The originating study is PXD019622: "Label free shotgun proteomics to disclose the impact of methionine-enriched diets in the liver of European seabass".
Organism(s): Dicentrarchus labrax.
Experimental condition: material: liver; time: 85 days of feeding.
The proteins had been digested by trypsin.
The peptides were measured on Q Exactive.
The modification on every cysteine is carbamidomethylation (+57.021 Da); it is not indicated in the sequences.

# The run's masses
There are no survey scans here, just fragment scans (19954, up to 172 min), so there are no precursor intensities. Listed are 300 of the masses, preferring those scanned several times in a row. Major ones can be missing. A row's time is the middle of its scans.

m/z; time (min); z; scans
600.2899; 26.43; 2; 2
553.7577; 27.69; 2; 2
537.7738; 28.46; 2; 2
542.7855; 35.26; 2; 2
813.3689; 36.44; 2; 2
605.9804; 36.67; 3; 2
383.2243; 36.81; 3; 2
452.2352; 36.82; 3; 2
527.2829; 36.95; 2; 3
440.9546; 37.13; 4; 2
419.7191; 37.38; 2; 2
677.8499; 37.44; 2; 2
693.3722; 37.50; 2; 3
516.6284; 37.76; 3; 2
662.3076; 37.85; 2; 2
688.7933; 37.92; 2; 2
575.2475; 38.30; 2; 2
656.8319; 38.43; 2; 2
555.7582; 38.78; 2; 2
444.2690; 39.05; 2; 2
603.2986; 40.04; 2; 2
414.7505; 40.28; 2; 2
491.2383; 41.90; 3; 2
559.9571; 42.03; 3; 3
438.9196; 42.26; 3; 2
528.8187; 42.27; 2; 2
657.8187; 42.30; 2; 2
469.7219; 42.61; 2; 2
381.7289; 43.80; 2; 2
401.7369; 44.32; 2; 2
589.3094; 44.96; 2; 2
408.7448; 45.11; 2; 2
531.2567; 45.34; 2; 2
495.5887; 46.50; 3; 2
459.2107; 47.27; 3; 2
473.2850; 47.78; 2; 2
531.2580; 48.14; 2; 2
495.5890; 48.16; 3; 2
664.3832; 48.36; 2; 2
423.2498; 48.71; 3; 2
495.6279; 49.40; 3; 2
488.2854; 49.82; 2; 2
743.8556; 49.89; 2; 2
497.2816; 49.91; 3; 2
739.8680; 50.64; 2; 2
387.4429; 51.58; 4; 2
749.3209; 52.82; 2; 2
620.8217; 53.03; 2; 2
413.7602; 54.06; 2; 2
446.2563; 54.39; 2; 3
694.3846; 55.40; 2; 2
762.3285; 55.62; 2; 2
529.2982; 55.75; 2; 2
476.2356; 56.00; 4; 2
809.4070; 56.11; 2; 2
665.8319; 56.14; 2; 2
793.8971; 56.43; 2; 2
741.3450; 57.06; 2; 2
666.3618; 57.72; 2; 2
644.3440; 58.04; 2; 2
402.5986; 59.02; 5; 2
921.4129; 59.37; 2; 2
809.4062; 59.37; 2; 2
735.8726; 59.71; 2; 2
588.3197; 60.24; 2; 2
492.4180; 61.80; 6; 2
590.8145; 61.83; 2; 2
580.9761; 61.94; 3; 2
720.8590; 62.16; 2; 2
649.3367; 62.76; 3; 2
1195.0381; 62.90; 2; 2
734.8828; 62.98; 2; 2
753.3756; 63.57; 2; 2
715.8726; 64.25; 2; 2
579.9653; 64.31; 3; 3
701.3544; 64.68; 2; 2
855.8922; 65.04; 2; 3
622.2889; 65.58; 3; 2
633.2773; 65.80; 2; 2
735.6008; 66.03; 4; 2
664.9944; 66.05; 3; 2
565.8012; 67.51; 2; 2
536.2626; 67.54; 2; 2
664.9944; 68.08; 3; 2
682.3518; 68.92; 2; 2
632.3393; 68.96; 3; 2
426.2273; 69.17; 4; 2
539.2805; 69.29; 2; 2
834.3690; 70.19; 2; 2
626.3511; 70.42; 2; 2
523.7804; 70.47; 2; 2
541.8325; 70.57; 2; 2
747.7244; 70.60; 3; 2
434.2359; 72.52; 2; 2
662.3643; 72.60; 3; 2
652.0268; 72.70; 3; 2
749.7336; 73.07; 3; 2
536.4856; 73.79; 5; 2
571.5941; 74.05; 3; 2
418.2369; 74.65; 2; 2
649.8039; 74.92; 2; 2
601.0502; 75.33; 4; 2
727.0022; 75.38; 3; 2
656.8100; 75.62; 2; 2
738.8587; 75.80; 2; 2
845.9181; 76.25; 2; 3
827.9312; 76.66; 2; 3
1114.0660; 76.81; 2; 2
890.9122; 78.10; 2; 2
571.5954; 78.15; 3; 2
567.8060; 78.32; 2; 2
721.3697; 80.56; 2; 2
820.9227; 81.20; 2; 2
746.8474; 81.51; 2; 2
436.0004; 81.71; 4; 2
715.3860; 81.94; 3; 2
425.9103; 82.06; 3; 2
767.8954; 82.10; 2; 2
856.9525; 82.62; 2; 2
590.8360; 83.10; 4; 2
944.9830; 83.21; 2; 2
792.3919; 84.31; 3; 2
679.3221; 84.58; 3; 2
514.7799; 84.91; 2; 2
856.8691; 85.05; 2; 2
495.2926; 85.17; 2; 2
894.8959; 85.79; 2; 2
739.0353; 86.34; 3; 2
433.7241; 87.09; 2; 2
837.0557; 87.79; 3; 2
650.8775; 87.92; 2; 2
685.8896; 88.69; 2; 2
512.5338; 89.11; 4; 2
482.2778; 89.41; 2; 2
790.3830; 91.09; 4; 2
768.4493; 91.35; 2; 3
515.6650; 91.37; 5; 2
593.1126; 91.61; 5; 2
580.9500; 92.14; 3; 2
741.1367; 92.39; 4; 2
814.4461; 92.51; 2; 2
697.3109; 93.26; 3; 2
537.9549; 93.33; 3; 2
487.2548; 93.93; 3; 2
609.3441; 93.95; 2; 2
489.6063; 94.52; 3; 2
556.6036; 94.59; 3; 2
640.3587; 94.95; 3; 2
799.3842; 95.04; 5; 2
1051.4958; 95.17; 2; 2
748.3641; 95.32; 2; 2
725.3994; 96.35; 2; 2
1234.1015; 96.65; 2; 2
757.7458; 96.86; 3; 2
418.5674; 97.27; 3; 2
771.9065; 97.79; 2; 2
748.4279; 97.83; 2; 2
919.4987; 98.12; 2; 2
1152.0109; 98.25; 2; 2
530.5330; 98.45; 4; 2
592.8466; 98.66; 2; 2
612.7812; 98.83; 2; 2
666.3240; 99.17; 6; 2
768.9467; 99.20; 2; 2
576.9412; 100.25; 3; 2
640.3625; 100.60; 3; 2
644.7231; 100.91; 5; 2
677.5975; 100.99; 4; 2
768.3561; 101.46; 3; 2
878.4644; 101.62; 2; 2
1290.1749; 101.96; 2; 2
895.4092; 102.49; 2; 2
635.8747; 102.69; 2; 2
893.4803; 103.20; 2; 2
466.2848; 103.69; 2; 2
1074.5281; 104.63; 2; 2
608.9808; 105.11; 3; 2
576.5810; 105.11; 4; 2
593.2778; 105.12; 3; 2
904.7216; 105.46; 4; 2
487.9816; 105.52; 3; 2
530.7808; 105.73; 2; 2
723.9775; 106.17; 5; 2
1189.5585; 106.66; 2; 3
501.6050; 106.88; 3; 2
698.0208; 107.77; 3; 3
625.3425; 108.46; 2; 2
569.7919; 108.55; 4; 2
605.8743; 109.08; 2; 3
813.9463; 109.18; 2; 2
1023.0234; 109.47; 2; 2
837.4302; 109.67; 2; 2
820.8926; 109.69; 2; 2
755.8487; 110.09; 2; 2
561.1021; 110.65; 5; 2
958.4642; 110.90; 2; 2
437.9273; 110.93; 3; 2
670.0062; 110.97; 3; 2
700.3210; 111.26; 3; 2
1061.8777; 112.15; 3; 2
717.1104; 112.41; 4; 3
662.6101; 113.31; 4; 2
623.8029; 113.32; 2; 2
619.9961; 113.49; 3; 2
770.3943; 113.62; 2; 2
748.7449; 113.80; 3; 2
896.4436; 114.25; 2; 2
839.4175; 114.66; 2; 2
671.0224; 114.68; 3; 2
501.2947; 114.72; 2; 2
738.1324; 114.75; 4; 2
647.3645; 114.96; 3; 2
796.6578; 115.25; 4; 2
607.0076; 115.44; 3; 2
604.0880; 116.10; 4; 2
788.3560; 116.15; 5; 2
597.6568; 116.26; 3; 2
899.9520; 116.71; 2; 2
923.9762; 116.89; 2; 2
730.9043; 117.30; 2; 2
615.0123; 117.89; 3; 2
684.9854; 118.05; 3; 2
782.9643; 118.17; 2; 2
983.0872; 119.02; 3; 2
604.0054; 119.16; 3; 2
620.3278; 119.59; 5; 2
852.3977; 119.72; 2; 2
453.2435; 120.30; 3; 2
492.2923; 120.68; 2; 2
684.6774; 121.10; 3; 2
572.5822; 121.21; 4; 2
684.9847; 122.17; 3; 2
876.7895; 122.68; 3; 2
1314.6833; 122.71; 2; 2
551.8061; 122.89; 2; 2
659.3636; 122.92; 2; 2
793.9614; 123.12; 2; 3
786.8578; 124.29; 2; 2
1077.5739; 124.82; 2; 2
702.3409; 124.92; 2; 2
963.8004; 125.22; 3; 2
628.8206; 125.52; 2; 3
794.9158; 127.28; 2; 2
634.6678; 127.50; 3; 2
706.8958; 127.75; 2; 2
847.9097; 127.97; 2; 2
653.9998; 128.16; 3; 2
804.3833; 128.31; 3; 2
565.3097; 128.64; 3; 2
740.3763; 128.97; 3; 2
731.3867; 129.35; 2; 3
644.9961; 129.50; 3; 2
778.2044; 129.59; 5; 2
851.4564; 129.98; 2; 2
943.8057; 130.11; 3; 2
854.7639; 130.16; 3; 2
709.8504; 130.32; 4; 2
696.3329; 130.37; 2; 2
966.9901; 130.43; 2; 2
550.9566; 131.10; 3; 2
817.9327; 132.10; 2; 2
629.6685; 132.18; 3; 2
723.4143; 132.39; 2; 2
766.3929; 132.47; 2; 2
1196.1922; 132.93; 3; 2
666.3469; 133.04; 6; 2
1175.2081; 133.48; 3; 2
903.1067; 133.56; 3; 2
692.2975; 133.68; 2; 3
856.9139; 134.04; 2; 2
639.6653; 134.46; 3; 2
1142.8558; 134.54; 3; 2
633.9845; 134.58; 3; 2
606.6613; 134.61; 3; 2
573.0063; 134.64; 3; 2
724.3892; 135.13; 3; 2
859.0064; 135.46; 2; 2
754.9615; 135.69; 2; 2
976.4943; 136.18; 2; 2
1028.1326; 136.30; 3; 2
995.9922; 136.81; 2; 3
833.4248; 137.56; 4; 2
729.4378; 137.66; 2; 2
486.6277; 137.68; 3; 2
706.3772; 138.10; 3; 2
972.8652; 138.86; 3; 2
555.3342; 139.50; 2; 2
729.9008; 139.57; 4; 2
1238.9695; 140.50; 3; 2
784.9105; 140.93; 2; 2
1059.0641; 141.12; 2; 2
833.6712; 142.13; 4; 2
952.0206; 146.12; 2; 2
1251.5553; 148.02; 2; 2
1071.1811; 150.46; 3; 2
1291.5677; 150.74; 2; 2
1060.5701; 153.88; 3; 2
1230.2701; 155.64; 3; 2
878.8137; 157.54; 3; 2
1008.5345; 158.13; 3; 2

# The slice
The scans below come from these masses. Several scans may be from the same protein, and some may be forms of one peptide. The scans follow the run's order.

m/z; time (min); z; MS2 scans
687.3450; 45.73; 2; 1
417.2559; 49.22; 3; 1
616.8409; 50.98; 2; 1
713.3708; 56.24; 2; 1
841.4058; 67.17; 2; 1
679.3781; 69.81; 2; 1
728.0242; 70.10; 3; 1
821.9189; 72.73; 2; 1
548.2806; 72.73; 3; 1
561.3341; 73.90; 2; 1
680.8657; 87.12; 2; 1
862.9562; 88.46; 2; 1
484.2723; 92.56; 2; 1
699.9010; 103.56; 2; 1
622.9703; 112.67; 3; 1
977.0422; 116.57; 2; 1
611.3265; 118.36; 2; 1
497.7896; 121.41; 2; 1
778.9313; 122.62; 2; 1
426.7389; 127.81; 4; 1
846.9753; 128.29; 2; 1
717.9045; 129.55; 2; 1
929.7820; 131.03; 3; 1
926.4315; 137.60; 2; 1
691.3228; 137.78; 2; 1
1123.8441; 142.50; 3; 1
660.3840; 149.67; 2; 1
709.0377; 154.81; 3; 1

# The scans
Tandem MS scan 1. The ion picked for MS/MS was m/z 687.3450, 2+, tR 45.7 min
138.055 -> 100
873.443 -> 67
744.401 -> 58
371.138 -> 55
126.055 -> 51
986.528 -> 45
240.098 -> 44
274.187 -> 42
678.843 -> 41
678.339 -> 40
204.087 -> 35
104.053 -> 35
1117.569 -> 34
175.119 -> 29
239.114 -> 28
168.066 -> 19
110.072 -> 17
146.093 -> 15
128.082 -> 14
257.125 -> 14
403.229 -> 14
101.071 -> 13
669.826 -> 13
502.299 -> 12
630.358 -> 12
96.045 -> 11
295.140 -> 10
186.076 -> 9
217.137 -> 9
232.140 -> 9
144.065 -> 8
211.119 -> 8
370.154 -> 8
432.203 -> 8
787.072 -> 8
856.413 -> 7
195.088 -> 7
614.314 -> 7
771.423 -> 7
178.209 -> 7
Fragment matches:
  175.119 y1 +R
  274.187 y2 +V
  403.229 y3 +E
  502.299 y4 +V
  630.358 y5 +Q
  744.401 y6 +N
  873.443 y7 +E
  986.528 y8 +L
  1117.569 y9 +M
  257.125 b2 +QQ
  856.413 y7-NH3
  614.314 y10-H2O++
  239.114 b2-H2O
  240.098 b2-NH3
  370.154 b3-H2O
  371.138 b3-NH3
  101.071 a1
  678.339 prec-H2O++
  104.053 immonium M
  678.843 prec-H2O++ 13C
Suggested sequence: QQMLENQVEVR (confidence 99%)
Source protein: a variant or close relative of Spectrin beta chain (LOC127373463, A0A8C4NTF0)

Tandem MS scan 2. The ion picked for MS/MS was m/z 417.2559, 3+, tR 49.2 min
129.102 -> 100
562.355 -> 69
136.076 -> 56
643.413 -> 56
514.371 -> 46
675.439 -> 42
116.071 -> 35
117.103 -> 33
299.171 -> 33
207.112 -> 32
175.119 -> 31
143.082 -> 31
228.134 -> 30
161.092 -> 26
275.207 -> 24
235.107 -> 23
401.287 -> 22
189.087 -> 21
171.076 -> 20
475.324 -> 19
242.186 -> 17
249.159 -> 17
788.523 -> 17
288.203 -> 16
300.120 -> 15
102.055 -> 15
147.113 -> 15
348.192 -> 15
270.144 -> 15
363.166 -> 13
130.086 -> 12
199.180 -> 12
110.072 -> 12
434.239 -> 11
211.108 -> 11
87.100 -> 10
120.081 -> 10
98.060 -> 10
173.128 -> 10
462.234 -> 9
Fragment matches:
  147.113 y1 +K
  275.207 y2 +K
  475.324 y4 +SL
  562.355 y5 +S
  675.439 y6 +I
  788.523 y7 +I
  228.134 b2 +VQ
  299.171 b3 +A
  462.234 b4 +Y
  129.102 y1-H2O
  130.086 y1-NH3
  211.108 b2-NH3
  434.239 a4
  348.192 int. AYI
  363.166 int. QAY
  136.076 immonium Y
Suggested sequence: VQAYIISSLKK (confidence 99%)
Source protein: EH domain-containing protein 1 (ehd1a, A0A8C4GNZ1)

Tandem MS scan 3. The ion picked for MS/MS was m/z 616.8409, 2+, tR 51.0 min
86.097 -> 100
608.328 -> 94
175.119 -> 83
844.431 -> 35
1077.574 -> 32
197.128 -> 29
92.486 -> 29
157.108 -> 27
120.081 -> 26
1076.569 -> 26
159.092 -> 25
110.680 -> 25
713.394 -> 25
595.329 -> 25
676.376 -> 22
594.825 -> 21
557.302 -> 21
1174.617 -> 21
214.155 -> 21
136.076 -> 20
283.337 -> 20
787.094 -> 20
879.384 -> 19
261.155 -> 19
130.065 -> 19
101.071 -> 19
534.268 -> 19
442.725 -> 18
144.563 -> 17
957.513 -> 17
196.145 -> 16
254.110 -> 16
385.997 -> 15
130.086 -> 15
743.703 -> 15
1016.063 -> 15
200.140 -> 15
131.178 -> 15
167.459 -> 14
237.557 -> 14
Fragment matches:
  175.119 y1 +R
  676.376 y5
  1076.569 y9
  557.302 b5
  844.431 b7 +TW
  957.513 b8 +L
  157.108 y1-H2O
  608.328 prec-NH3++
  86.097 immonium L/I
  159.092 immonium W
  1077.574 y9 13C
Suggested sequence: RATVETWLTR (confidence 99%)
Source protein: Signal transducer and activator of transcription (A0A8P4G957)

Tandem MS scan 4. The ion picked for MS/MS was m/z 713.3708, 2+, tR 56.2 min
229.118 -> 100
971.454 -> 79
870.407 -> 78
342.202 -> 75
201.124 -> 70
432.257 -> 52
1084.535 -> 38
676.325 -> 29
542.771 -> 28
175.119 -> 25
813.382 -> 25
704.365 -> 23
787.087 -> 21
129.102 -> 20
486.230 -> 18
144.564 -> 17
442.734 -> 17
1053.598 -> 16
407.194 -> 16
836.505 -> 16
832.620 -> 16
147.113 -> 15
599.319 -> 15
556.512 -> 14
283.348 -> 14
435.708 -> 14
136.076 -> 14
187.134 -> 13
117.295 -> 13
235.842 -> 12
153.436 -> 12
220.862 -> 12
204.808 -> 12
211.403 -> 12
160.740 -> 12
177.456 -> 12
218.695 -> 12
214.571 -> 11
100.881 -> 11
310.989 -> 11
Fragment matches:
  175.119 y1 +R
  432.257 y4 +GTV
  676.325 y6 +ED
  813.382 y7 +H
  407.194 y7++
  870.407 y8 +G
  435.708 y8++
  971.454 y9 +T
  486.230 y9++
  1084.535 y10 +L
  542.771 y10++
  599.319 y11++ +L
  229.118 b2 +DL
  342.202 b3 +L
  201.124 a2
  704.365 prec-H2O++
Suggested sequence: DLLLTGHEDGTVR (confidence 99%)
Source protein: LLGL scribble cell polarity complex component 2 (llgl2, A0A8C4EP46)

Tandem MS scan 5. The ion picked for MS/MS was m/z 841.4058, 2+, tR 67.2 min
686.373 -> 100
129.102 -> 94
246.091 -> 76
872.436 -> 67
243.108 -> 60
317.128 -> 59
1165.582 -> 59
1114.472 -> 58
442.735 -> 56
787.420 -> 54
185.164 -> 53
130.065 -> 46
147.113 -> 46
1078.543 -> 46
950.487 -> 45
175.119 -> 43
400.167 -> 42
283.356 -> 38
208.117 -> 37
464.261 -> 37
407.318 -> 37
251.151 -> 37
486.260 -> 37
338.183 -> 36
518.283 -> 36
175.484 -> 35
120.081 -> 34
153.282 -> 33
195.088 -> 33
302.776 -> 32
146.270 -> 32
Fragment matches:
  147.113 y1 +K
  518.283 y4 +LEE
  686.373 y6 +PA
  787.420 y7 +T
  950.487 y8 +Y
  1078.543 y9 +Q
  1165.582 y10 +S
  246.091 b2 +MN
  317.128 b3 +A
  129.102 y1-H2O
  400.167 b4-H2O
Suggested sequence: MNATVSQYTPALEEK (confidence 99%)
Source protein: Nuclear pore complex protein Nup214 (nup214, A0A8P4G065)

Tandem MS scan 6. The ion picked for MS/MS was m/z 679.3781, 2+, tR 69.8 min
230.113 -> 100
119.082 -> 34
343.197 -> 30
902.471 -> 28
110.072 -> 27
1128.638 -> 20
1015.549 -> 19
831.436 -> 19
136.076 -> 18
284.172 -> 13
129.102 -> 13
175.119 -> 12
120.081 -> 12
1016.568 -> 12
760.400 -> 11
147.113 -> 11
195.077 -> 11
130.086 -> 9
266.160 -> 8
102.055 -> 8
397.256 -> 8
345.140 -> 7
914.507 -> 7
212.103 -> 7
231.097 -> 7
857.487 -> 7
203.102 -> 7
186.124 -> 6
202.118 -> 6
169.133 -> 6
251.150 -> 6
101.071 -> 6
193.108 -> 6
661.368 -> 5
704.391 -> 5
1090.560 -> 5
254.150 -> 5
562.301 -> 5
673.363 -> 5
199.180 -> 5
Fragment matches:
  147.113 y1 +K
  284.172 y2 +H
  397.256 y3 +L
  673.363 y5 +FE
  760.400 y6 +S
  831.436 y7 +A
  902.471 y8 +A
  1015.549 y9 +L
  1128.638 y10 +I
  230.113 b2 +TQ
  343.197 b3 +I
  129.102 y1-H2O
  130.086 y1-NH3
  266.160 y2-H2O
  212.103 b2-H2O
  202.118 a2
  251.150 int. LH
  101.071 immonium Q
  102.055 immonium E
  110.072 immonium H
  120.081 immonium F
Suggested sequence: TQILAASFELHK (confidence 99%)
Source protein: Spectrin beta chain (LOC127373463, A0A8C4NTF0)

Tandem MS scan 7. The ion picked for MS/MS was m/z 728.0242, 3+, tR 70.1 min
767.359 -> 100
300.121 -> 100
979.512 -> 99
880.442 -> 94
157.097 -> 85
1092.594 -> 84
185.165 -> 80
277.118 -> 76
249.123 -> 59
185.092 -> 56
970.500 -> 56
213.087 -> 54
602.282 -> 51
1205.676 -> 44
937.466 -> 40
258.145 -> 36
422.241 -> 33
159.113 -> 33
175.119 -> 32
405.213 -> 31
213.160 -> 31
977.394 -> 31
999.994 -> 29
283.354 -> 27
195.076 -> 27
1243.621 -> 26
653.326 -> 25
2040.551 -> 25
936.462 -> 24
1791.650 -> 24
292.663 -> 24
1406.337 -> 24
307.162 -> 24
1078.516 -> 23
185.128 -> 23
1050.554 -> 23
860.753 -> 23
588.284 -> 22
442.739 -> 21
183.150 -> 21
Fragment matches:
  422.241 y3 +QFK
  767.359 y6 +SEE
  880.442 y7 +I
  979.512 y8 +V
  1092.594 y9 +L
  1205.676 y10 +L
  185.092 b2 +SP
  300.121 b3 +D
  977.394 b9
  602.282 b11++ +LL
  405.213 y3-NH3
  157.097 a2
  185.165 int. LV-CO
  213.087 int. PD
  213.160 int. LV
Suggested sequence: SPDMQGSHHLLVISEEQFK (confidence 90%)
Source protein: LLGL scribble cell polarity complex component 2 (llgl2, A0A8C4EP46)

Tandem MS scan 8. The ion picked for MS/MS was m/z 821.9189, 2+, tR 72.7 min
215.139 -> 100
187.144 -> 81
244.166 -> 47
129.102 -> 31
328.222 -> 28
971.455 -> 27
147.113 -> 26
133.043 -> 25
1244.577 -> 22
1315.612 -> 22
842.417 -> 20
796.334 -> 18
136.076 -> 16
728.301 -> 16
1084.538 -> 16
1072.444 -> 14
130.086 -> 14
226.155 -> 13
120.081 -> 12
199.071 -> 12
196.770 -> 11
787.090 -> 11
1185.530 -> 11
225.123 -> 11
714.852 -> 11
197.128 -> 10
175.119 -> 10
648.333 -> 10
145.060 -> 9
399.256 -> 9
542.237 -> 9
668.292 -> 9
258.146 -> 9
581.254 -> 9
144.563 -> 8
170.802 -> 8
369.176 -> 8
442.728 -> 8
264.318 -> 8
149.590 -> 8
Fragment matches:
  147.113 y1 +K
  244.166 y2 +P
  648.333 y5 +QFE
  842.417 y7 +GH
  971.455 y8 +E
  1084.538 y9 +I
  1244.577 y10 +C
  1315.612 y11 +A
  714.852 y12++ +I
  215.139 b2 +TI
  328.222 b3 +I
  399.256 b4 +A
  129.102 y1-H2O
  130.086 y1-NH3
  226.155 y2-H2O
  197.128 b2-H2O
  187.144 a2
  542.237 int. HQFE
  120.081 immonium F
  133.043 immonium C(cam)
Suggested sequence: TIIACIEGHQFEPK (confidence 99%)
Source protein: F-actin-capping protein subunit alpha (A0A8P4KRJ9)

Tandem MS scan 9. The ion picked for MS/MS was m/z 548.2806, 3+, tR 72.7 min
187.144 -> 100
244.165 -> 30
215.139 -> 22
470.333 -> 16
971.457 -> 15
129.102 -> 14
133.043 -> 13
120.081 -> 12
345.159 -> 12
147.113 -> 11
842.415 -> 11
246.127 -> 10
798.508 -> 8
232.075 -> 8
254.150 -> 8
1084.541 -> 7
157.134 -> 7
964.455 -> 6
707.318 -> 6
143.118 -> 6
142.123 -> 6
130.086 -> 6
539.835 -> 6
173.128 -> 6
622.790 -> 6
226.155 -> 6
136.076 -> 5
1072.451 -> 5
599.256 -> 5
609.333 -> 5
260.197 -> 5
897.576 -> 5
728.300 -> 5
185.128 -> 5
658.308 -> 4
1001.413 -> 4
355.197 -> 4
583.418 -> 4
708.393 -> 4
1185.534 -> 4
Same neutral mass as scan 8, at another charge and at about the same time. Shared peaks include that scan's b2, y1, y2, y7, y8 and y9.
Fragment matches:
  147.113 y1 +K
  244.165 y2 +P
  842.415 y7
  971.457 y8 +E
  1084.541 y9 +I
  622.790 y10++ +C
  658.308 y11++ +A
  215.139 b2 +TI
  129.102 y1-H2O
  130.086 y1-NH3
  226.155 y2-H2O
  355.197 y3-H2O
  187.144 a2
  157.134 int. IA-CO
  185.128 int. IA
  232.075 int. AC
  345.159 int. IAC
  120.081 immonium F
  133.043 immonium C(cam)
Suggested sequence: TIIACIEGHQFEPK (confidence 99%)
Source protein: F-actin-capping protein subunit alpha (A0A8P4KRJ9)

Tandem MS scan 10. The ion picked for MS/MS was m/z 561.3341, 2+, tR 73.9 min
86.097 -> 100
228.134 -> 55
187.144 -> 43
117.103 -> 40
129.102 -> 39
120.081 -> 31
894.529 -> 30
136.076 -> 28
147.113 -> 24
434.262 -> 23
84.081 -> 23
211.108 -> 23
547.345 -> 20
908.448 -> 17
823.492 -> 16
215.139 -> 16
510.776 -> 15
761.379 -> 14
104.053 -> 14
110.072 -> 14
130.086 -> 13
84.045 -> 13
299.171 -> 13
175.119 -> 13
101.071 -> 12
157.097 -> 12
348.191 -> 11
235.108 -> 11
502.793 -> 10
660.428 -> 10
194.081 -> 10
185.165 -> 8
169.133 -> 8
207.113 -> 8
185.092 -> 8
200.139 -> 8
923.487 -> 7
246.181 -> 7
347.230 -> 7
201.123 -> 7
Compared with scan 2, the neutral mass is about 128.09 Da lighter. Recurring here: scan 2's b2, b3 and y1. Shifted by that mass: that scan's y4 to 347.230 (y3 here), y5 to 434.262 (y4 here), y6 to 547.345 (y5 here), y7 to 660.428 (y6 here).
Fragment matches:
  147.113 y1 +K
  347.230 y3 +SL
  434.262 y4 +S
  547.345 y5 +I
  660.428 y6 +I
  823.492 y7 +Y
  894.529 y8 +A
  228.134 b2 +VQ
  299.171 b3 +A
  129.102 y1-H2O
  130.086 y1-NH3
  502.793 y9-H2O++
  211.108 b2-NH3
  200.139 a2
  201.123 int. IS
  207.113 int. AY-CO
  235.108 int. AY
  348.191 int. AYI
  84.045 immonium Q-NH3
  84.081 immonium K-NH3
  86.097 immonium L/I
  101.071 immonium Q
  136.076 immonium Y
Suggested sequence: VQAYIISSLK (confidence 99%)
Source protein: EH domain-containing protein 1 (ehd1a, A0A8C4GNZ1)

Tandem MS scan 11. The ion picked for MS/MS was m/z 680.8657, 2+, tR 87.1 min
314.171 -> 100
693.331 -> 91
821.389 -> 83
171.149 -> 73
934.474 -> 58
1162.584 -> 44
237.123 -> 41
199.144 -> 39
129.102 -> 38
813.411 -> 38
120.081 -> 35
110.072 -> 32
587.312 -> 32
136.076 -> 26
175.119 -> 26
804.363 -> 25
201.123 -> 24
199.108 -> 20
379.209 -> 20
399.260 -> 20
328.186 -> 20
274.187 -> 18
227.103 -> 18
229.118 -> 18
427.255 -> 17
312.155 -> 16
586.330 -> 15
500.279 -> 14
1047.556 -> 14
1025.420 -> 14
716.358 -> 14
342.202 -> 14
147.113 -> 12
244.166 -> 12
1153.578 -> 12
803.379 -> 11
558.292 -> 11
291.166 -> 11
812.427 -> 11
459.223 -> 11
Fragment matches:
  175.119 y1 +R
  379.209 y3 +GF
  693.331 y6 +GQE
  821.389 y7 +Q
  934.474 y8 +L
  1047.556 y9 +L
  1162.584 y10 +D
  199.144 b2 +VV
  314.171 b3 +D
  427.255 b4 +L
  803.379 y7-H2O
  804.363 y7-NH3
  459.223 y8-NH3++
  171.149 a2
  399.260 a4
  201.123 int. DL-CO
  229.118 int. DL
  328.186 int. VDL
  342.202 int. DLL
  120.081 immonium F
Suggested sequence: VVDLLQGQEGFR (confidence 99%)
Source protein: LLGL scribble cell polarity complex component 2 (llgl2, A0A8C4EP46)

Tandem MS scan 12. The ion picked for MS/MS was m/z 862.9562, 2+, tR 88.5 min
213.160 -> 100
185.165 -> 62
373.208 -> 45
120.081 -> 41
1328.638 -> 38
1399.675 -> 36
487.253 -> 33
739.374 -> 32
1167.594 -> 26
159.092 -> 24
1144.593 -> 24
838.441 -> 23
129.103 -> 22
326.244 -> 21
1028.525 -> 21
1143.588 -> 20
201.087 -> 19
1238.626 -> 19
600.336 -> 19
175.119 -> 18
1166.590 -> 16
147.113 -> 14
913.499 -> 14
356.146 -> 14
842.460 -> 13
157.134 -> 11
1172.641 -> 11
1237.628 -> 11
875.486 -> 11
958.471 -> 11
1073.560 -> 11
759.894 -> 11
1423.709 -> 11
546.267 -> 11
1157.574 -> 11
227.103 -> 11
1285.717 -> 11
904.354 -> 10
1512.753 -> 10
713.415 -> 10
Fragment matches:
  147.113 y1 +K
  373.208 y3 +PE
  487.253 y4 +N
  600.336 y5 +L
  713.415 y6 +I
  842.460 y7 +E
  913.499 y8 +A
  1028.525 y9 +D
  1157.574 y10 +E
  1328.638 y12 +GN
  1399.675 y13 +A
  1512.753 y14 +I
  213.160 b2 +VL
  326.244 b3 +I
  129.103 y1-H2O
  185.165 a2
  201.087 int. AE
  227.103 int. PE
Suggested sequence: VLIAGNEDAEILNPEK (confidence 99%)
Source protein: C1q domain-containing protein (LOC127368400, A0A8P4KRU9)

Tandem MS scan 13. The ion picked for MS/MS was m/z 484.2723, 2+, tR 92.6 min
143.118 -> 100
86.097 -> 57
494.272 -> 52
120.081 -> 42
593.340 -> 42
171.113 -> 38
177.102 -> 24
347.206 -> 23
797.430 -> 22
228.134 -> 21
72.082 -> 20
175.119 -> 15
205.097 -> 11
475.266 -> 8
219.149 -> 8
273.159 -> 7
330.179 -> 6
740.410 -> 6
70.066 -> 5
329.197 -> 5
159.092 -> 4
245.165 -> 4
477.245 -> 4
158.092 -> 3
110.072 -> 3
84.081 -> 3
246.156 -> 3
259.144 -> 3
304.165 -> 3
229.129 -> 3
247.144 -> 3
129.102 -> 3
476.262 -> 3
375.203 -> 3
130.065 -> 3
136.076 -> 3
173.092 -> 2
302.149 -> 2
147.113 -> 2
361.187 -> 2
Fragment matches:
  175.119 y1 +R
  246.156 y2 +A
  347.206 y3 +T
  494.272 y4 +F
  593.340 y5 +V
  740.410 y6 +F
  797.430 y7 +G
  171.113 b2 +GL
  228.134 b3 +G
  375.203 b4 +F
  158.092 y1-NH3
  229.129 y2-NH3
  329.197 y3-H2O
  330.179 y3-NH3
  476.262 y4-H2O
  477.245 y4-NH3
  143.118 a2
  475.266 prec-H2O++
  173.092 int. TA
  177.102 int. GF-CO
  205.097 int. GF
  219.149 int. FV-CO
  247.144 int. FV
  304.165 int. GFV
  72.082 immonium V
  86.097 immonium L/I
  120.081 immonium F
Suggested sequence: GLGFVFTAR (confidence 99%)
Source protein: Phospholipid-transporting ATPase (atp8a2, A0A8C4EJH2)

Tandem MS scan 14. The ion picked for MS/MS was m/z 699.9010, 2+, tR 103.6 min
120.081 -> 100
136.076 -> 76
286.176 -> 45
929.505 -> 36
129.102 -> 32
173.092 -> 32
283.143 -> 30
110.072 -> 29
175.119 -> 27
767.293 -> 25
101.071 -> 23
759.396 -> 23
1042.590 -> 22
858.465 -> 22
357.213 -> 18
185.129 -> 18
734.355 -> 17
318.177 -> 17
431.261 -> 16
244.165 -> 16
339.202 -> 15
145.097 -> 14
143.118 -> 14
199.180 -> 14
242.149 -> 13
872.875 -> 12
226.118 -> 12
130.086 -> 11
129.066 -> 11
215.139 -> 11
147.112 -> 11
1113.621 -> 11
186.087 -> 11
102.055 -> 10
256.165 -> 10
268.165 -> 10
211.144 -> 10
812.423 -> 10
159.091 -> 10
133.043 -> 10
Fragment matches:
  147.112 y1 +K
  318.177 y3 +GN
  431.261 y4 +L
  759.396 y7 +AQE
  858.465 y8 +V
  929.505 y9 +A
  1042.590 y10 +L
  1113.621 y11 +A
  173.092 b2 +TA
  286.176 b3 +L
  357.213 b4 +A
  129.102 y1-H2O
  130.086 y1-NH3
  268.165 b3-H2O
  339.202 b4-H2O
  145.097 a2
  242.149 int. AVA
  256.165 int. ALA
  101.071 immonium Q
  102.055 immonium E
Suggested sequence: TALALAVAQELGNK (confidence 99%)
Source protein: RuvB-like helicase (ruvbl1, A0A8C4FBY2)

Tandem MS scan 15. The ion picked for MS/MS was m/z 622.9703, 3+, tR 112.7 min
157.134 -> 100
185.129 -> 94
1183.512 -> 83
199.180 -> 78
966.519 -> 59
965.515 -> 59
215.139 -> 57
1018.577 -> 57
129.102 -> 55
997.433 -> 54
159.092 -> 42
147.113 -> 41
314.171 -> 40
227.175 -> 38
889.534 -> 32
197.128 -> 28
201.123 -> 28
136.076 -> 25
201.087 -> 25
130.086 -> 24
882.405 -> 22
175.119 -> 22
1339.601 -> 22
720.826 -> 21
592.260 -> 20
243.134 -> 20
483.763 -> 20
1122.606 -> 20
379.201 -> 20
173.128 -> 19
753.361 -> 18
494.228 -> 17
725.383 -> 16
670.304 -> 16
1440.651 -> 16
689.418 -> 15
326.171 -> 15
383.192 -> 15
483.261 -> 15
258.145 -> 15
Fragment matches:
  147.113 y1 +K
  379.201 y3 +TM
  494.228 y4 +D
  753.361 y6 +MK
  882.405 y7 +E
  997.433 y8 +D
  1183.512 y9 +W
  592.260 y9++
  1339.601 y11 +GV
  670.304 y11++
  1440.651 y12 +T
  720.826 y12++
  185.129 b2 +LA
  314.171 b3 +E
  129.102 y1-H2O
  130.086 y1-NH3
  157.134 a2
  197.128 int. IT-H2O
  201.087 int. AE
  215.139 int. IT
  243.134 int. EI
  258.145 int. TGV
  159.092 immonium W
Suggested sequence: LAEITGVWDEMKDTMK (confidence 99%)
Source protein: Spectrin beta chain (LOC127373463, A0A8C4NTF0)

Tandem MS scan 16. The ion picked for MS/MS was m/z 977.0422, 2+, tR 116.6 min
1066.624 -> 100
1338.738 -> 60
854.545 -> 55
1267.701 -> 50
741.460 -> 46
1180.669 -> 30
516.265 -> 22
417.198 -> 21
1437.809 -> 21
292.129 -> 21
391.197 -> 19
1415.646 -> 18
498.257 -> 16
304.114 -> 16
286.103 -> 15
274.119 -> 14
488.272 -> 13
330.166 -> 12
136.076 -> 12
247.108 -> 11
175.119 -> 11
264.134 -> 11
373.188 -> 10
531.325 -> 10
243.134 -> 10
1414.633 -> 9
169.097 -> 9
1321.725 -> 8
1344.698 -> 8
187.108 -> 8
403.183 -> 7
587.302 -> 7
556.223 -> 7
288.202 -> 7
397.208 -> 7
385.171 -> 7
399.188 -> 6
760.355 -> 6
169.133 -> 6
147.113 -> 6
Fragment matches:
  175.119 y1 +R
  288.202 y2 +L
  531.325 y5 +GSV
  741.460 y7 +PL
  854.545 y8 +L
  1066.624 y10 +PD
  1180.669 y11 +N
  1267.701 y12 +S
  1338.738 y13 +A
  1437.809 y14 +V
  187.108 b2 +VS
  403.183 b4 +SE
  516.265 b5 +L
  169.097 b2-H2O
  385.171 b4-H2O
  498.257 b5-H2O
  488.272 a5
  243.134 int. EL
  286.103 int. SSE-H2O
  304.114 int. SSE
  330.166 int. SEL
  417.198 int. SSEL
Suggested sequence: VSSELVASNPDLPLGSVLR (confidence 90%)
Source protein: SKI3 subunit of superkiller complex (skic3, A0A8C4GK23)

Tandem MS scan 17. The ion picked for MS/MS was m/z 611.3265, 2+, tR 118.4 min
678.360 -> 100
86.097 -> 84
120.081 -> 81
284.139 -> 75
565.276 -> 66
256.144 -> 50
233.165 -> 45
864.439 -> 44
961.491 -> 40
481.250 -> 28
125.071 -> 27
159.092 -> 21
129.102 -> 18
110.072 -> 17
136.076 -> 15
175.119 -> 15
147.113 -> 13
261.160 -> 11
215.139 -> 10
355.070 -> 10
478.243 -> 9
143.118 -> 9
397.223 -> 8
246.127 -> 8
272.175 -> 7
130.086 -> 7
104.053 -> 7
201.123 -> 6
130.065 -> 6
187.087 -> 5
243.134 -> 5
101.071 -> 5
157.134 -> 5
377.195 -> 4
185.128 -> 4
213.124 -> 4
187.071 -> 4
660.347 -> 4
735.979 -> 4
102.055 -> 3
Fragment matches:
  175.119 y1 +R
  377.195 y3 +AM
  478.243 y4 +T
  565.276 y5 +S
  678.360 y6 +I
  864.439 y7 +W
  961.491 y8 +P
  481.250 y8++
  261.160 b2 +FL
  660.347 y6-H2O
  233.165 a2
  201.123 int. IS
  256.144 int. PW-CO
  284.139 int. PW
  397.223 int. LPW
  86.097 immonium L/I
  104.053 immonium M
  120.081 immonium F
  159.092 immonium W
Suggested sequence: FLPWISTAMR (confidence 99%)
Source protein: Serine protease hepsin (hpn, A0A8C4DD49)

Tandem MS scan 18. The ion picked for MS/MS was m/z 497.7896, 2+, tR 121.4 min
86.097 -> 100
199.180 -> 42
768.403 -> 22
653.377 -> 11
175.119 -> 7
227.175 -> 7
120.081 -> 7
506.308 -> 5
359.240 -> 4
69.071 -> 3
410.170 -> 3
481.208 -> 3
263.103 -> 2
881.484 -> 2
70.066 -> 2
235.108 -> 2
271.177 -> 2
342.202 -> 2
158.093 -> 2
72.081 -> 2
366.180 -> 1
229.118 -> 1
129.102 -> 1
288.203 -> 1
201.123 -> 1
Fragment matches:
  175.119 y1 +R
  288.203 y2 +I
  359.240 y3 +A
  506.308 y4 +F
  653.377 y5 +F
  768.403 y6 +D
  881.484 y7 +I
  227.175 b2 +II
  342.202 b3 +D
  158.093 y1-NH3
  271.177 y2-NH3
  199.180 a2
  201.123 int. ID-CO
  229.118 int. ID
  235.108 int. DF-CO
  263.103 int. DF
  366.180 int. FFA
  410.170 int. DFF
  481.208 int. DFFA
  86.097 immonium L/I
  120.081 immonium F
Suggested sequence: IIDFFAIR (confidence 99%)
Source protein: LLGL scribble cell polarity complex component 2 (llgl2, A0A8C4EP46)

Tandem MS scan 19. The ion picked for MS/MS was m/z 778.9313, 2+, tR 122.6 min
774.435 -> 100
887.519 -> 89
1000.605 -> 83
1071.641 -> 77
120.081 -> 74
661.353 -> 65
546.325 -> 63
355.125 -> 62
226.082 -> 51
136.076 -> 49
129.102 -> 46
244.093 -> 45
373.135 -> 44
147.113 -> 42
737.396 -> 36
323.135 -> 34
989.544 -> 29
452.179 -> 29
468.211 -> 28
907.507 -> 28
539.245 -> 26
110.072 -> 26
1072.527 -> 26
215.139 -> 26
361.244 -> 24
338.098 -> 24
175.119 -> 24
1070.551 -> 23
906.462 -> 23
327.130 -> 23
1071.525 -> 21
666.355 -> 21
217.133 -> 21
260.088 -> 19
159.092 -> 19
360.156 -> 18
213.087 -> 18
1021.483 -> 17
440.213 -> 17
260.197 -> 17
Fragment matches:
  147.113 y1 +K
  260.197 y2 +L
  361.244 y3 +T
  546.325 y5 +GQ
  661.353 y6 +D
  774.435 y7 +I
  887.519 y8 +I
  1000.605 y9 +L
  1071.641 y10 +A
  244.093 b2 +EN
  373.135 b3 +E
  129.102 y1-H2O
  226.082 b2-H2O
  355.125 b3-H2O
  468.211 b4-H2O
  539.245 b5-H2O
  215.139 int. TL
Suggested sequence: ENELALIIDGQTLK (confidence 99%)
Source protein: Phospholipid-transporting ATPase (atp8a2, A0A8C4EJH2)

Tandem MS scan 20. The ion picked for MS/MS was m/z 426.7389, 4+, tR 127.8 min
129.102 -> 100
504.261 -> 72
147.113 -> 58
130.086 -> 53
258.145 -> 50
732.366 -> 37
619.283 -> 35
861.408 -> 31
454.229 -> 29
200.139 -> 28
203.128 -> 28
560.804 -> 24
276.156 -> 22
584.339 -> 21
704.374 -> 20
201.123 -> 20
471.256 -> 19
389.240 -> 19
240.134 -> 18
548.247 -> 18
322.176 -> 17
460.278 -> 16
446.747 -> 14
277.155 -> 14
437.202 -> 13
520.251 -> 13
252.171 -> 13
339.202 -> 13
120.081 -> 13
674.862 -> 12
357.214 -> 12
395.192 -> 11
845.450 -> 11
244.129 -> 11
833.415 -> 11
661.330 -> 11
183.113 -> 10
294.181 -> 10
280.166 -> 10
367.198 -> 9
Fragment matches:
  147.113 y1 +K
  276.156 y2 +E
  389.240 y3 +L
  460.278 y4 +A
  446.747 y7++ +RFE
  504.261 y8++ +D
  560.804 y9++ +L
  674.862 y11++ +DL
  471.256 b4
  584.339 b5 +L
  129.102 y1-H2O
  130.086 y1-NH3
  258.145 y2-H2O
  339.202 b3-NH3
  454.229 b4-NH3
  200.139 a2
  244.129 int. KD
  357.214 int. LKD
  548.247 int. DRFE
  120.081 immonium F
Suggested sequence: NLKDLLDRFEALEK (confidence 99%)
Source protein: glutathione transferase (A0A8C4HZ74)

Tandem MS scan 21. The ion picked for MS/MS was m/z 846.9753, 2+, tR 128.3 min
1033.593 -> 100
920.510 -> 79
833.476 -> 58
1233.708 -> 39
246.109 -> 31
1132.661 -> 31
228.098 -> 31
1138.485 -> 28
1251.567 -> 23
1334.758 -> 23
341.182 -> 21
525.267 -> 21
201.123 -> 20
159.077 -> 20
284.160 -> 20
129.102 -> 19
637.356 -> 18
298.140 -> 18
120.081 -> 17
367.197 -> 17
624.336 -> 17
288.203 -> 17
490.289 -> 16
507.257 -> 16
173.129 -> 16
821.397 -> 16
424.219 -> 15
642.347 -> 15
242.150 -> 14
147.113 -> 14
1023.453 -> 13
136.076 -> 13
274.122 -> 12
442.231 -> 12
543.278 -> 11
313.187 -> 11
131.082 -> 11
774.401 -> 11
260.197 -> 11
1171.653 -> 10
Fragment matches:
  147.113 y1 +K
  260.197 y2 +L
  490.289 y4 +TE
  637.356 y5 +F
  833.476 y7 +PV
  920.510 y8 +S
  1033.593 y9 +I
  1132.661 y10 +V
  1233.708 y11 +T
  1334.758 y12 +T
  159.077 b2 +SA
  246.109 b3 +S
  129.102 y1-H2O
  228.098 b3-H2O
  341.182 b4-H2O
  442.231 b5-H2O
  543.278 b6-H2O
  642.347 b7-H2O
  131.082 a2
  173.129 int. SL-CO
  201.123 int. SL
  284.160 int. SPV
  120.081 immonium F
Suggested sequence: SASLTTVISPVFTELK (confidence 99%)
Source protein: non-specific serine/threonine protein kinase (stk26, A0A8C4EM00)
Further peaks fit a co-eluting peptide: DSLQIDSDWTMDIR, charge 2, m/z 847.89; its peaks: y2 288.203, y6 821.397, y8 1023.453, y9 1138.485, y10 1251.567

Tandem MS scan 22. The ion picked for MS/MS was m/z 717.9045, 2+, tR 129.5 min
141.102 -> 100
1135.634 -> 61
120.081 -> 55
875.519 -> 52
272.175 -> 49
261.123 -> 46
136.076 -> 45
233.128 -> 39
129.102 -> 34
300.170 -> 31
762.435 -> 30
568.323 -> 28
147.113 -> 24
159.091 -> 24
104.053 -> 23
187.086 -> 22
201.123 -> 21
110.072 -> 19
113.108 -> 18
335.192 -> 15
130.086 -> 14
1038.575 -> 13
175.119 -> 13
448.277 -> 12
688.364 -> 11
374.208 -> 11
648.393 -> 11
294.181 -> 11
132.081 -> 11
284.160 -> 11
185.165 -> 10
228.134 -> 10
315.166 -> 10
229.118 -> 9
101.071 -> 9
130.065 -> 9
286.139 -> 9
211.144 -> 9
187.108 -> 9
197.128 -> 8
Fragment matches:
  147.113 y1 +K
  335.192 y3 +ST
  448.277 y4 +L
  648.393 y6 +SL
  762.435 y7 +N
  875.519 y8 +I
  1038.575 y9 +Y
  1135.634 y10 +P
  568.323 y10++
  300.170 b2 +IW
  129.102 y1-H2O
  130.086 y1-NH3
  272.175 a2
  201.123 int. SL
  228.134 int. IN
  233.128 int. PY-CO
  261.123 int. PY
  315.166 int. INS
  374.208 int. PYI
  688.364 int. PYINSL
  136.076 immonium Y
  159.091 immonium W
Suggested sequence: IWPYINSLLSTK (confidence 99%)
Source protein: GTP:AMP phosphotransferase AK3, mitochondrial (AK3, A0A8C4IMU6)

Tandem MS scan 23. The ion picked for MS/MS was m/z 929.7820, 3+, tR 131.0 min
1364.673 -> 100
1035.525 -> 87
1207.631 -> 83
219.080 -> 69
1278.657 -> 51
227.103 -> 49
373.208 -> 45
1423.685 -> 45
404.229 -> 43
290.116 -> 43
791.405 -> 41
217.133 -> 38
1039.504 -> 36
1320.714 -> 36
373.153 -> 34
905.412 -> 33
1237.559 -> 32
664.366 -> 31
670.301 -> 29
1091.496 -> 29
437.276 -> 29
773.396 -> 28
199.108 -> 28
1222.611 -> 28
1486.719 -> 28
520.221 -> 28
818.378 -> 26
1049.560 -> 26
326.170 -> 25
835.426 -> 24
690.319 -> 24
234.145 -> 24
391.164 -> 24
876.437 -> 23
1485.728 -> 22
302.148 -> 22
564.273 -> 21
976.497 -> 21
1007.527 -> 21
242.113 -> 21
Fragment matches:
  234.145 y2 +SK
  670.301 y6
  1039.504 y9 +IQQ
  1364.673 y12 +PEV
  791.405 b7
  1035.525 b9 +PF
  1423.685 b12 +WMA
  773.396 b7-H2O
  1007.527 a9
  326.170 int. PEV
Suggested sequence: RETFVGTPFWMAPEVIQQSAYDSK (confidence 90%)
Source protein: non-specific serine/threonine protein kinase (stk26, A0A8C4EM00)

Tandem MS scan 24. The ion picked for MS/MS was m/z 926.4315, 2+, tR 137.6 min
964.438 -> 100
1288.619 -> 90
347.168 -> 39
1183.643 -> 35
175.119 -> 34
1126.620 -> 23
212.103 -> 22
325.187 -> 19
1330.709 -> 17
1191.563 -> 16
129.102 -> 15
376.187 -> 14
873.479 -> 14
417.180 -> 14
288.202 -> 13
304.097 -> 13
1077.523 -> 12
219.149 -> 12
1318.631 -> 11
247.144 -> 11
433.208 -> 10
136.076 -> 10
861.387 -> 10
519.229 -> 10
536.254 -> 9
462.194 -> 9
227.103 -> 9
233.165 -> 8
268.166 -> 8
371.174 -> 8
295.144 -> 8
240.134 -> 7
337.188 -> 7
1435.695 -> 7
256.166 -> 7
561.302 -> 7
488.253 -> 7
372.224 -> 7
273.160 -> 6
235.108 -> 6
Fragment matches:
  175.119 y1 +R
  347.168 y3 +GD
  462.194 y4 +D
  964.438 y8
  1077.523 y9 +L
  1191.563 y10 +N
  1288.619 y11 +P
  1435.695 y12 +F
  417.180 b4
  212.103 int. PN
  304.097 int. GMD
  325.187 int. PNL
  488.253 int. NLPY
  136.076 immonium Y
Suggested sequence: LGMDFPNLPYLEDGDR (confidence 99%)
Source protein: glutathione transferase (A0A8C4HZ74)
Further peaks fit a co-eluting peptide: FVEFFGPGVAQLSIADR, charge 2, m/z 926.99; its peaks: b2 247.144, b3 376.187, y5 561.302, y8 873.479, y11 1126.620, y12 1183.643, y13 1330.709

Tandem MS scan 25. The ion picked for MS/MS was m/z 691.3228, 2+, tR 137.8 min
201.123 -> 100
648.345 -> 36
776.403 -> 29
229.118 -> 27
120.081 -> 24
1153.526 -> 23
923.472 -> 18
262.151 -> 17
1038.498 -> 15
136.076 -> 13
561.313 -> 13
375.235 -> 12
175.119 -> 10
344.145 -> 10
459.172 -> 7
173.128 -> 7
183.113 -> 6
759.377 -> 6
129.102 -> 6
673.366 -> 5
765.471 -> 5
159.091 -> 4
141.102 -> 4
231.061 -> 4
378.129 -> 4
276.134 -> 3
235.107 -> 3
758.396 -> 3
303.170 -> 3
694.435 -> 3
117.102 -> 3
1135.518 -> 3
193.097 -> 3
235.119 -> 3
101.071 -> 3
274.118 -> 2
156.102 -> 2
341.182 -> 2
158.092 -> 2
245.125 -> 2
Fragment matches:
  175.119 y1 +R
  262.151 y2 +S
  375.235 y3 +L
  561.313 y4 +W
  648.345 y5 +S
  776.403 y6 +Q
  923.472 y7 +F
  1038.498 y8 +D
  1153.526 y9 +D
  229.118 b2 +DL
  344.145 b3 +D
  459.172 b4 +D
  158.092 y1-NH3
  245.125 y2-NH3
  758.396 y6-H2O
  759.377 y6-NH3
  1135.518 y9-H2O
  201.123 a2
  231.061 int. DD
  274.118 int. SW
  276.134 int. FQ
  378.129 int. DDF
  101.071 immonium Q
  120.081 immonium F
  159.091 immonium W
Suggested sequence: DLDDFQSWLSR (confidence 80%); else EVDDFQSWLSR (confidence 5%)

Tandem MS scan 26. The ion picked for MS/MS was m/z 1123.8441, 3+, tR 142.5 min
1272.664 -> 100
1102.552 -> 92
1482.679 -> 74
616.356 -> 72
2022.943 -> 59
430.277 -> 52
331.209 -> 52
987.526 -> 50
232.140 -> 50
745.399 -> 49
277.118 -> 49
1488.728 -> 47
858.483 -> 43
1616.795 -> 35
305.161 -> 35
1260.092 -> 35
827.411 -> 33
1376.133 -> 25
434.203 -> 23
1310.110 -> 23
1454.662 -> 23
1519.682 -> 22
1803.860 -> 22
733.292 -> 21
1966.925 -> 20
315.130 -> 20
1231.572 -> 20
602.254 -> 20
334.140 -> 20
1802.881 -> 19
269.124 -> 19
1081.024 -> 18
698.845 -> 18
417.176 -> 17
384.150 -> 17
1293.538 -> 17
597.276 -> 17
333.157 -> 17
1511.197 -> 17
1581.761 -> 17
Fragment matches:
  232.140 y2 +GR
  331.209 y3 +V
  430.277 y4 +V
  616.356 y5 +W
  745.399 y6 +E
  858.483 y7 +L
  987.526 y8 +E
  1102.552 y9 +D
  1272.664 y11 +GI
  1488.728 y13 +SE
  1616.795 y15 +GA
  2022.943 y19
  1310.110 y25++
  1454.662 y28++ +GTM
  333.157 b4
  602.254 b7-H2O
  733.292 b8-H2O
  305.161 a4
  277.118 int. FE
  315.130 int. GEGA
  334.140 int. FEG
Suggested sequence: GGAFEGTMTGPFGHGYGEGASEGIDELEWVVGR (confidence 99%)
Source protein: EH domain-containing protein 1 (ehd1a, A0A8C4GNZ1)

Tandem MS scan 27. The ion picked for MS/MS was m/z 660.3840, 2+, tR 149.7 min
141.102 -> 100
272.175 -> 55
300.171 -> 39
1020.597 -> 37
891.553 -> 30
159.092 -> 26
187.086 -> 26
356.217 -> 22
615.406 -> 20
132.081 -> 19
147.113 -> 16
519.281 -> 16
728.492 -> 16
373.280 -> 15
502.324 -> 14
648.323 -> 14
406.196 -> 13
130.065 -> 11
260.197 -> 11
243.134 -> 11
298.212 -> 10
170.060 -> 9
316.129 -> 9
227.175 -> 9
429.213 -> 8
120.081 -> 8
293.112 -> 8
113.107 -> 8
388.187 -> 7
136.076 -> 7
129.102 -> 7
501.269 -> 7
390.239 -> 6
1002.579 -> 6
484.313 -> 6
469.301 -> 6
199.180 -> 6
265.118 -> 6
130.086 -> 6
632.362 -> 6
Fragment matches:
  147.113 y1 +K
  260.197 y2 +L
  373.280 y3 +L
  502.324 y4 +E
  615.406 y5 +L
  728.492 y6 +L
  891.553 y7 +Y
  1020.597 y8 +E
  300.171 b2 +LW
  429.213 b3 +E
  129.102 y1-H2O
  130.086 y1-NH3
  484.313 y4-H2O
  1002.579 y8-H2O
  272.175 a2
  199.180 int. LL-CO
  227.175 int. LL
  243.134 int. LE
  265.118 int. EY-CO
  293.112 int. EY
  316.129 int. WE
  356.217 int. LLE
  388.187 int. EYL-H2O
  390.239 int. YLL
  406.196 int. EYL
  469.301 int. LLEL
  519.281 int. EYLL
  136.076 immonium Y
  159.092 immonium W
Suggested sequence: LWEYLLELLK (confidence 99%)
Source protein: Spectrin beta chain (LOC127373463, A0A8C4NTF0)

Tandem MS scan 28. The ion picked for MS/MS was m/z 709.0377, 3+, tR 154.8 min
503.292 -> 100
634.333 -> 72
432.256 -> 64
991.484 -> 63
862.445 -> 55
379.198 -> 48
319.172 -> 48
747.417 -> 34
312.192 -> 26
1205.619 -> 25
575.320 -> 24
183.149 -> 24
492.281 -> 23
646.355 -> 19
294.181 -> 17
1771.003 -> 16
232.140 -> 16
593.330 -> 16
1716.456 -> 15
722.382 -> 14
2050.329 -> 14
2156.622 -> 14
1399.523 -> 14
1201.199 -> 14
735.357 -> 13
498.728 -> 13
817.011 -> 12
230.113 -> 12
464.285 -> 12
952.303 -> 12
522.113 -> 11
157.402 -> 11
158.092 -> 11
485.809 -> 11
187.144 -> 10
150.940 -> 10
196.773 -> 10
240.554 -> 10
Fragment matches:
  232.140 y2 +GR
  319.172 y3 +S
  432.256 y4 +L
  503.292 y5 +A
  634.333 y6 +M
  747.417 y7 +L
  862.445 y8 +D
  991.484 y9 +E
  1205.619 y11 +TL
  379.198 b4
  492.281 b5 +L
  593.330 b6 +T
  158.092 y1-NH3
  575.320 b6-H2O
  646.355 b7-H2O
  464.285 a5
  230.113 int. QT
  294.181 int. PLT-H2O
  312.192 int. PLT
Suggested sequence: [Gln->pyro-Glu]-QGLPLTAGAQTLEDLMALSGR (confidence 99%)
Source protein: Phospholipid-transporting ATPase (atp8a2, A0A8C4EJH2)

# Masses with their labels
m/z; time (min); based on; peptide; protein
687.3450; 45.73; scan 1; QQMLENQVEVR; a variant or close relative of Spectrin beta chain (A0A8C4NTF0)
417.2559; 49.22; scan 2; VQAYIISSLKK; ehd1a
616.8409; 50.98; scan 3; RATVETWLTR; Signal transducer and activator of transcription (A0A8P4G957)
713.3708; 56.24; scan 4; DLLLTGHEDGTVR; llgl2
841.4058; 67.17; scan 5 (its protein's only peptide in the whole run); MNATVSQYTPALEEK; nup214 (rests on one peptide)
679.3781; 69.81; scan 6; TQILAASFELHK; Spectrin beta chain (A0A8C4NTF0)
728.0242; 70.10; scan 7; SPDMQGSHHLLVISEEQFK; llgl2
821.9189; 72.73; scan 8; TIIACIEGHQFEPK; F-actin-capping protein subunit alpha (A0A8P4KRJ9)
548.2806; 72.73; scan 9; TIIACIEGHQFEPK; F-actin-capping protein subunit alpha (A0A8P4KRJ9)
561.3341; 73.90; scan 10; VQAYIISSLK; ehd1a
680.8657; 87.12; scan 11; VVDLLQGQEGFR; llgl2
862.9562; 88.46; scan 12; VLIAGNEDAEILNPEK; C1q domain-containing protein (A0A8P4KRU9)
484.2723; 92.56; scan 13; GLGFVFTAR; atp8a2
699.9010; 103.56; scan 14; TALALAVAQELGNK; ruvbl1
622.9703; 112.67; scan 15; LAEITGVWDEMKDTMK; Spectrin beta chain (A0A8C4NTF0)
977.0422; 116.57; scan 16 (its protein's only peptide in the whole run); VSSELVASNPDLPLGSVLR; skic3 (rests on one peptide)
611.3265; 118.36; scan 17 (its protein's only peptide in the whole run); FLPWISTAMR; hpn (rests on one peptide)
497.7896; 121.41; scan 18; IIDFFAIR; llgl2
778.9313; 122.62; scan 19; ENELALIIDGQTLK; atp8a2
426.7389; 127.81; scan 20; NLKDLLDRFEALEK; glutathione transferase (A0A8C4HZ74)
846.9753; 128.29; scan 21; SASLTTVISPVFTELK; stk26
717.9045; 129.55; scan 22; IWPYINSLLSTK; AK3
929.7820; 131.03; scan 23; RETFVGTPFWMAPEVIQQSAYDSK; stk26
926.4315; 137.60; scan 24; LGMDFPNLPYLEDGDR; glutathione transferase (A0A8C4HZ74)
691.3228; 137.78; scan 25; DLDDFQSWLSR (uncertain); -
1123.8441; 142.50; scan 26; GGAFEGTMTGPFGHGYGEGASEGIDELEWVVGR; ehd1a
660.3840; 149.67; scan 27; LWEYLLELLK; Spectrin beta chain (A0A8C4NTF0)
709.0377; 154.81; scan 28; [Gln->pyro-Glu]-QGLPLTAGAQTLEDLMALSGR; atp8a2

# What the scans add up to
- Scans 1, 6, 15 and 27: 4 peptides of Spectrin beta chain (LOC127373463, A0A8C4NTF0) or of its close relatives.
- Scans 2, 10 and 26: 3 peptides of EH domain-containing protein 1 (ehd1a, A0A8C4GNZ1). These scans cover residues 309-319 and 414-446 of its 540 residues.
- Scans 4, 7, 11 and 18: 4 peptides of LLGL scribble cell polarity complex component 2 (llgl2, A0A8C4EP46). These scans cover residues 332-339, 434-446, 544-555 and 804-822 of its 1050 residues.
- Scans 13, 19 and 28: 3 peptides of Phospholipid-transporting ATPase (atp8a2, A0A8C4EJH2). These scans cover residues 217-237, 538-546 and 758-771 of its 1188 residues.
- Scans 20 and 24: 2 peptides of glutathione transferase (A0A8C4HZ74). These scans cover residues 42-57 and 168-181 of its 208 residues.
- Scans 21 and 23: 2 peptides of non-specific serine/threonine protein kinase (stk26, A0A8C4EM00). These scans cover residues 177-200 and 350-365 of its 415 residues.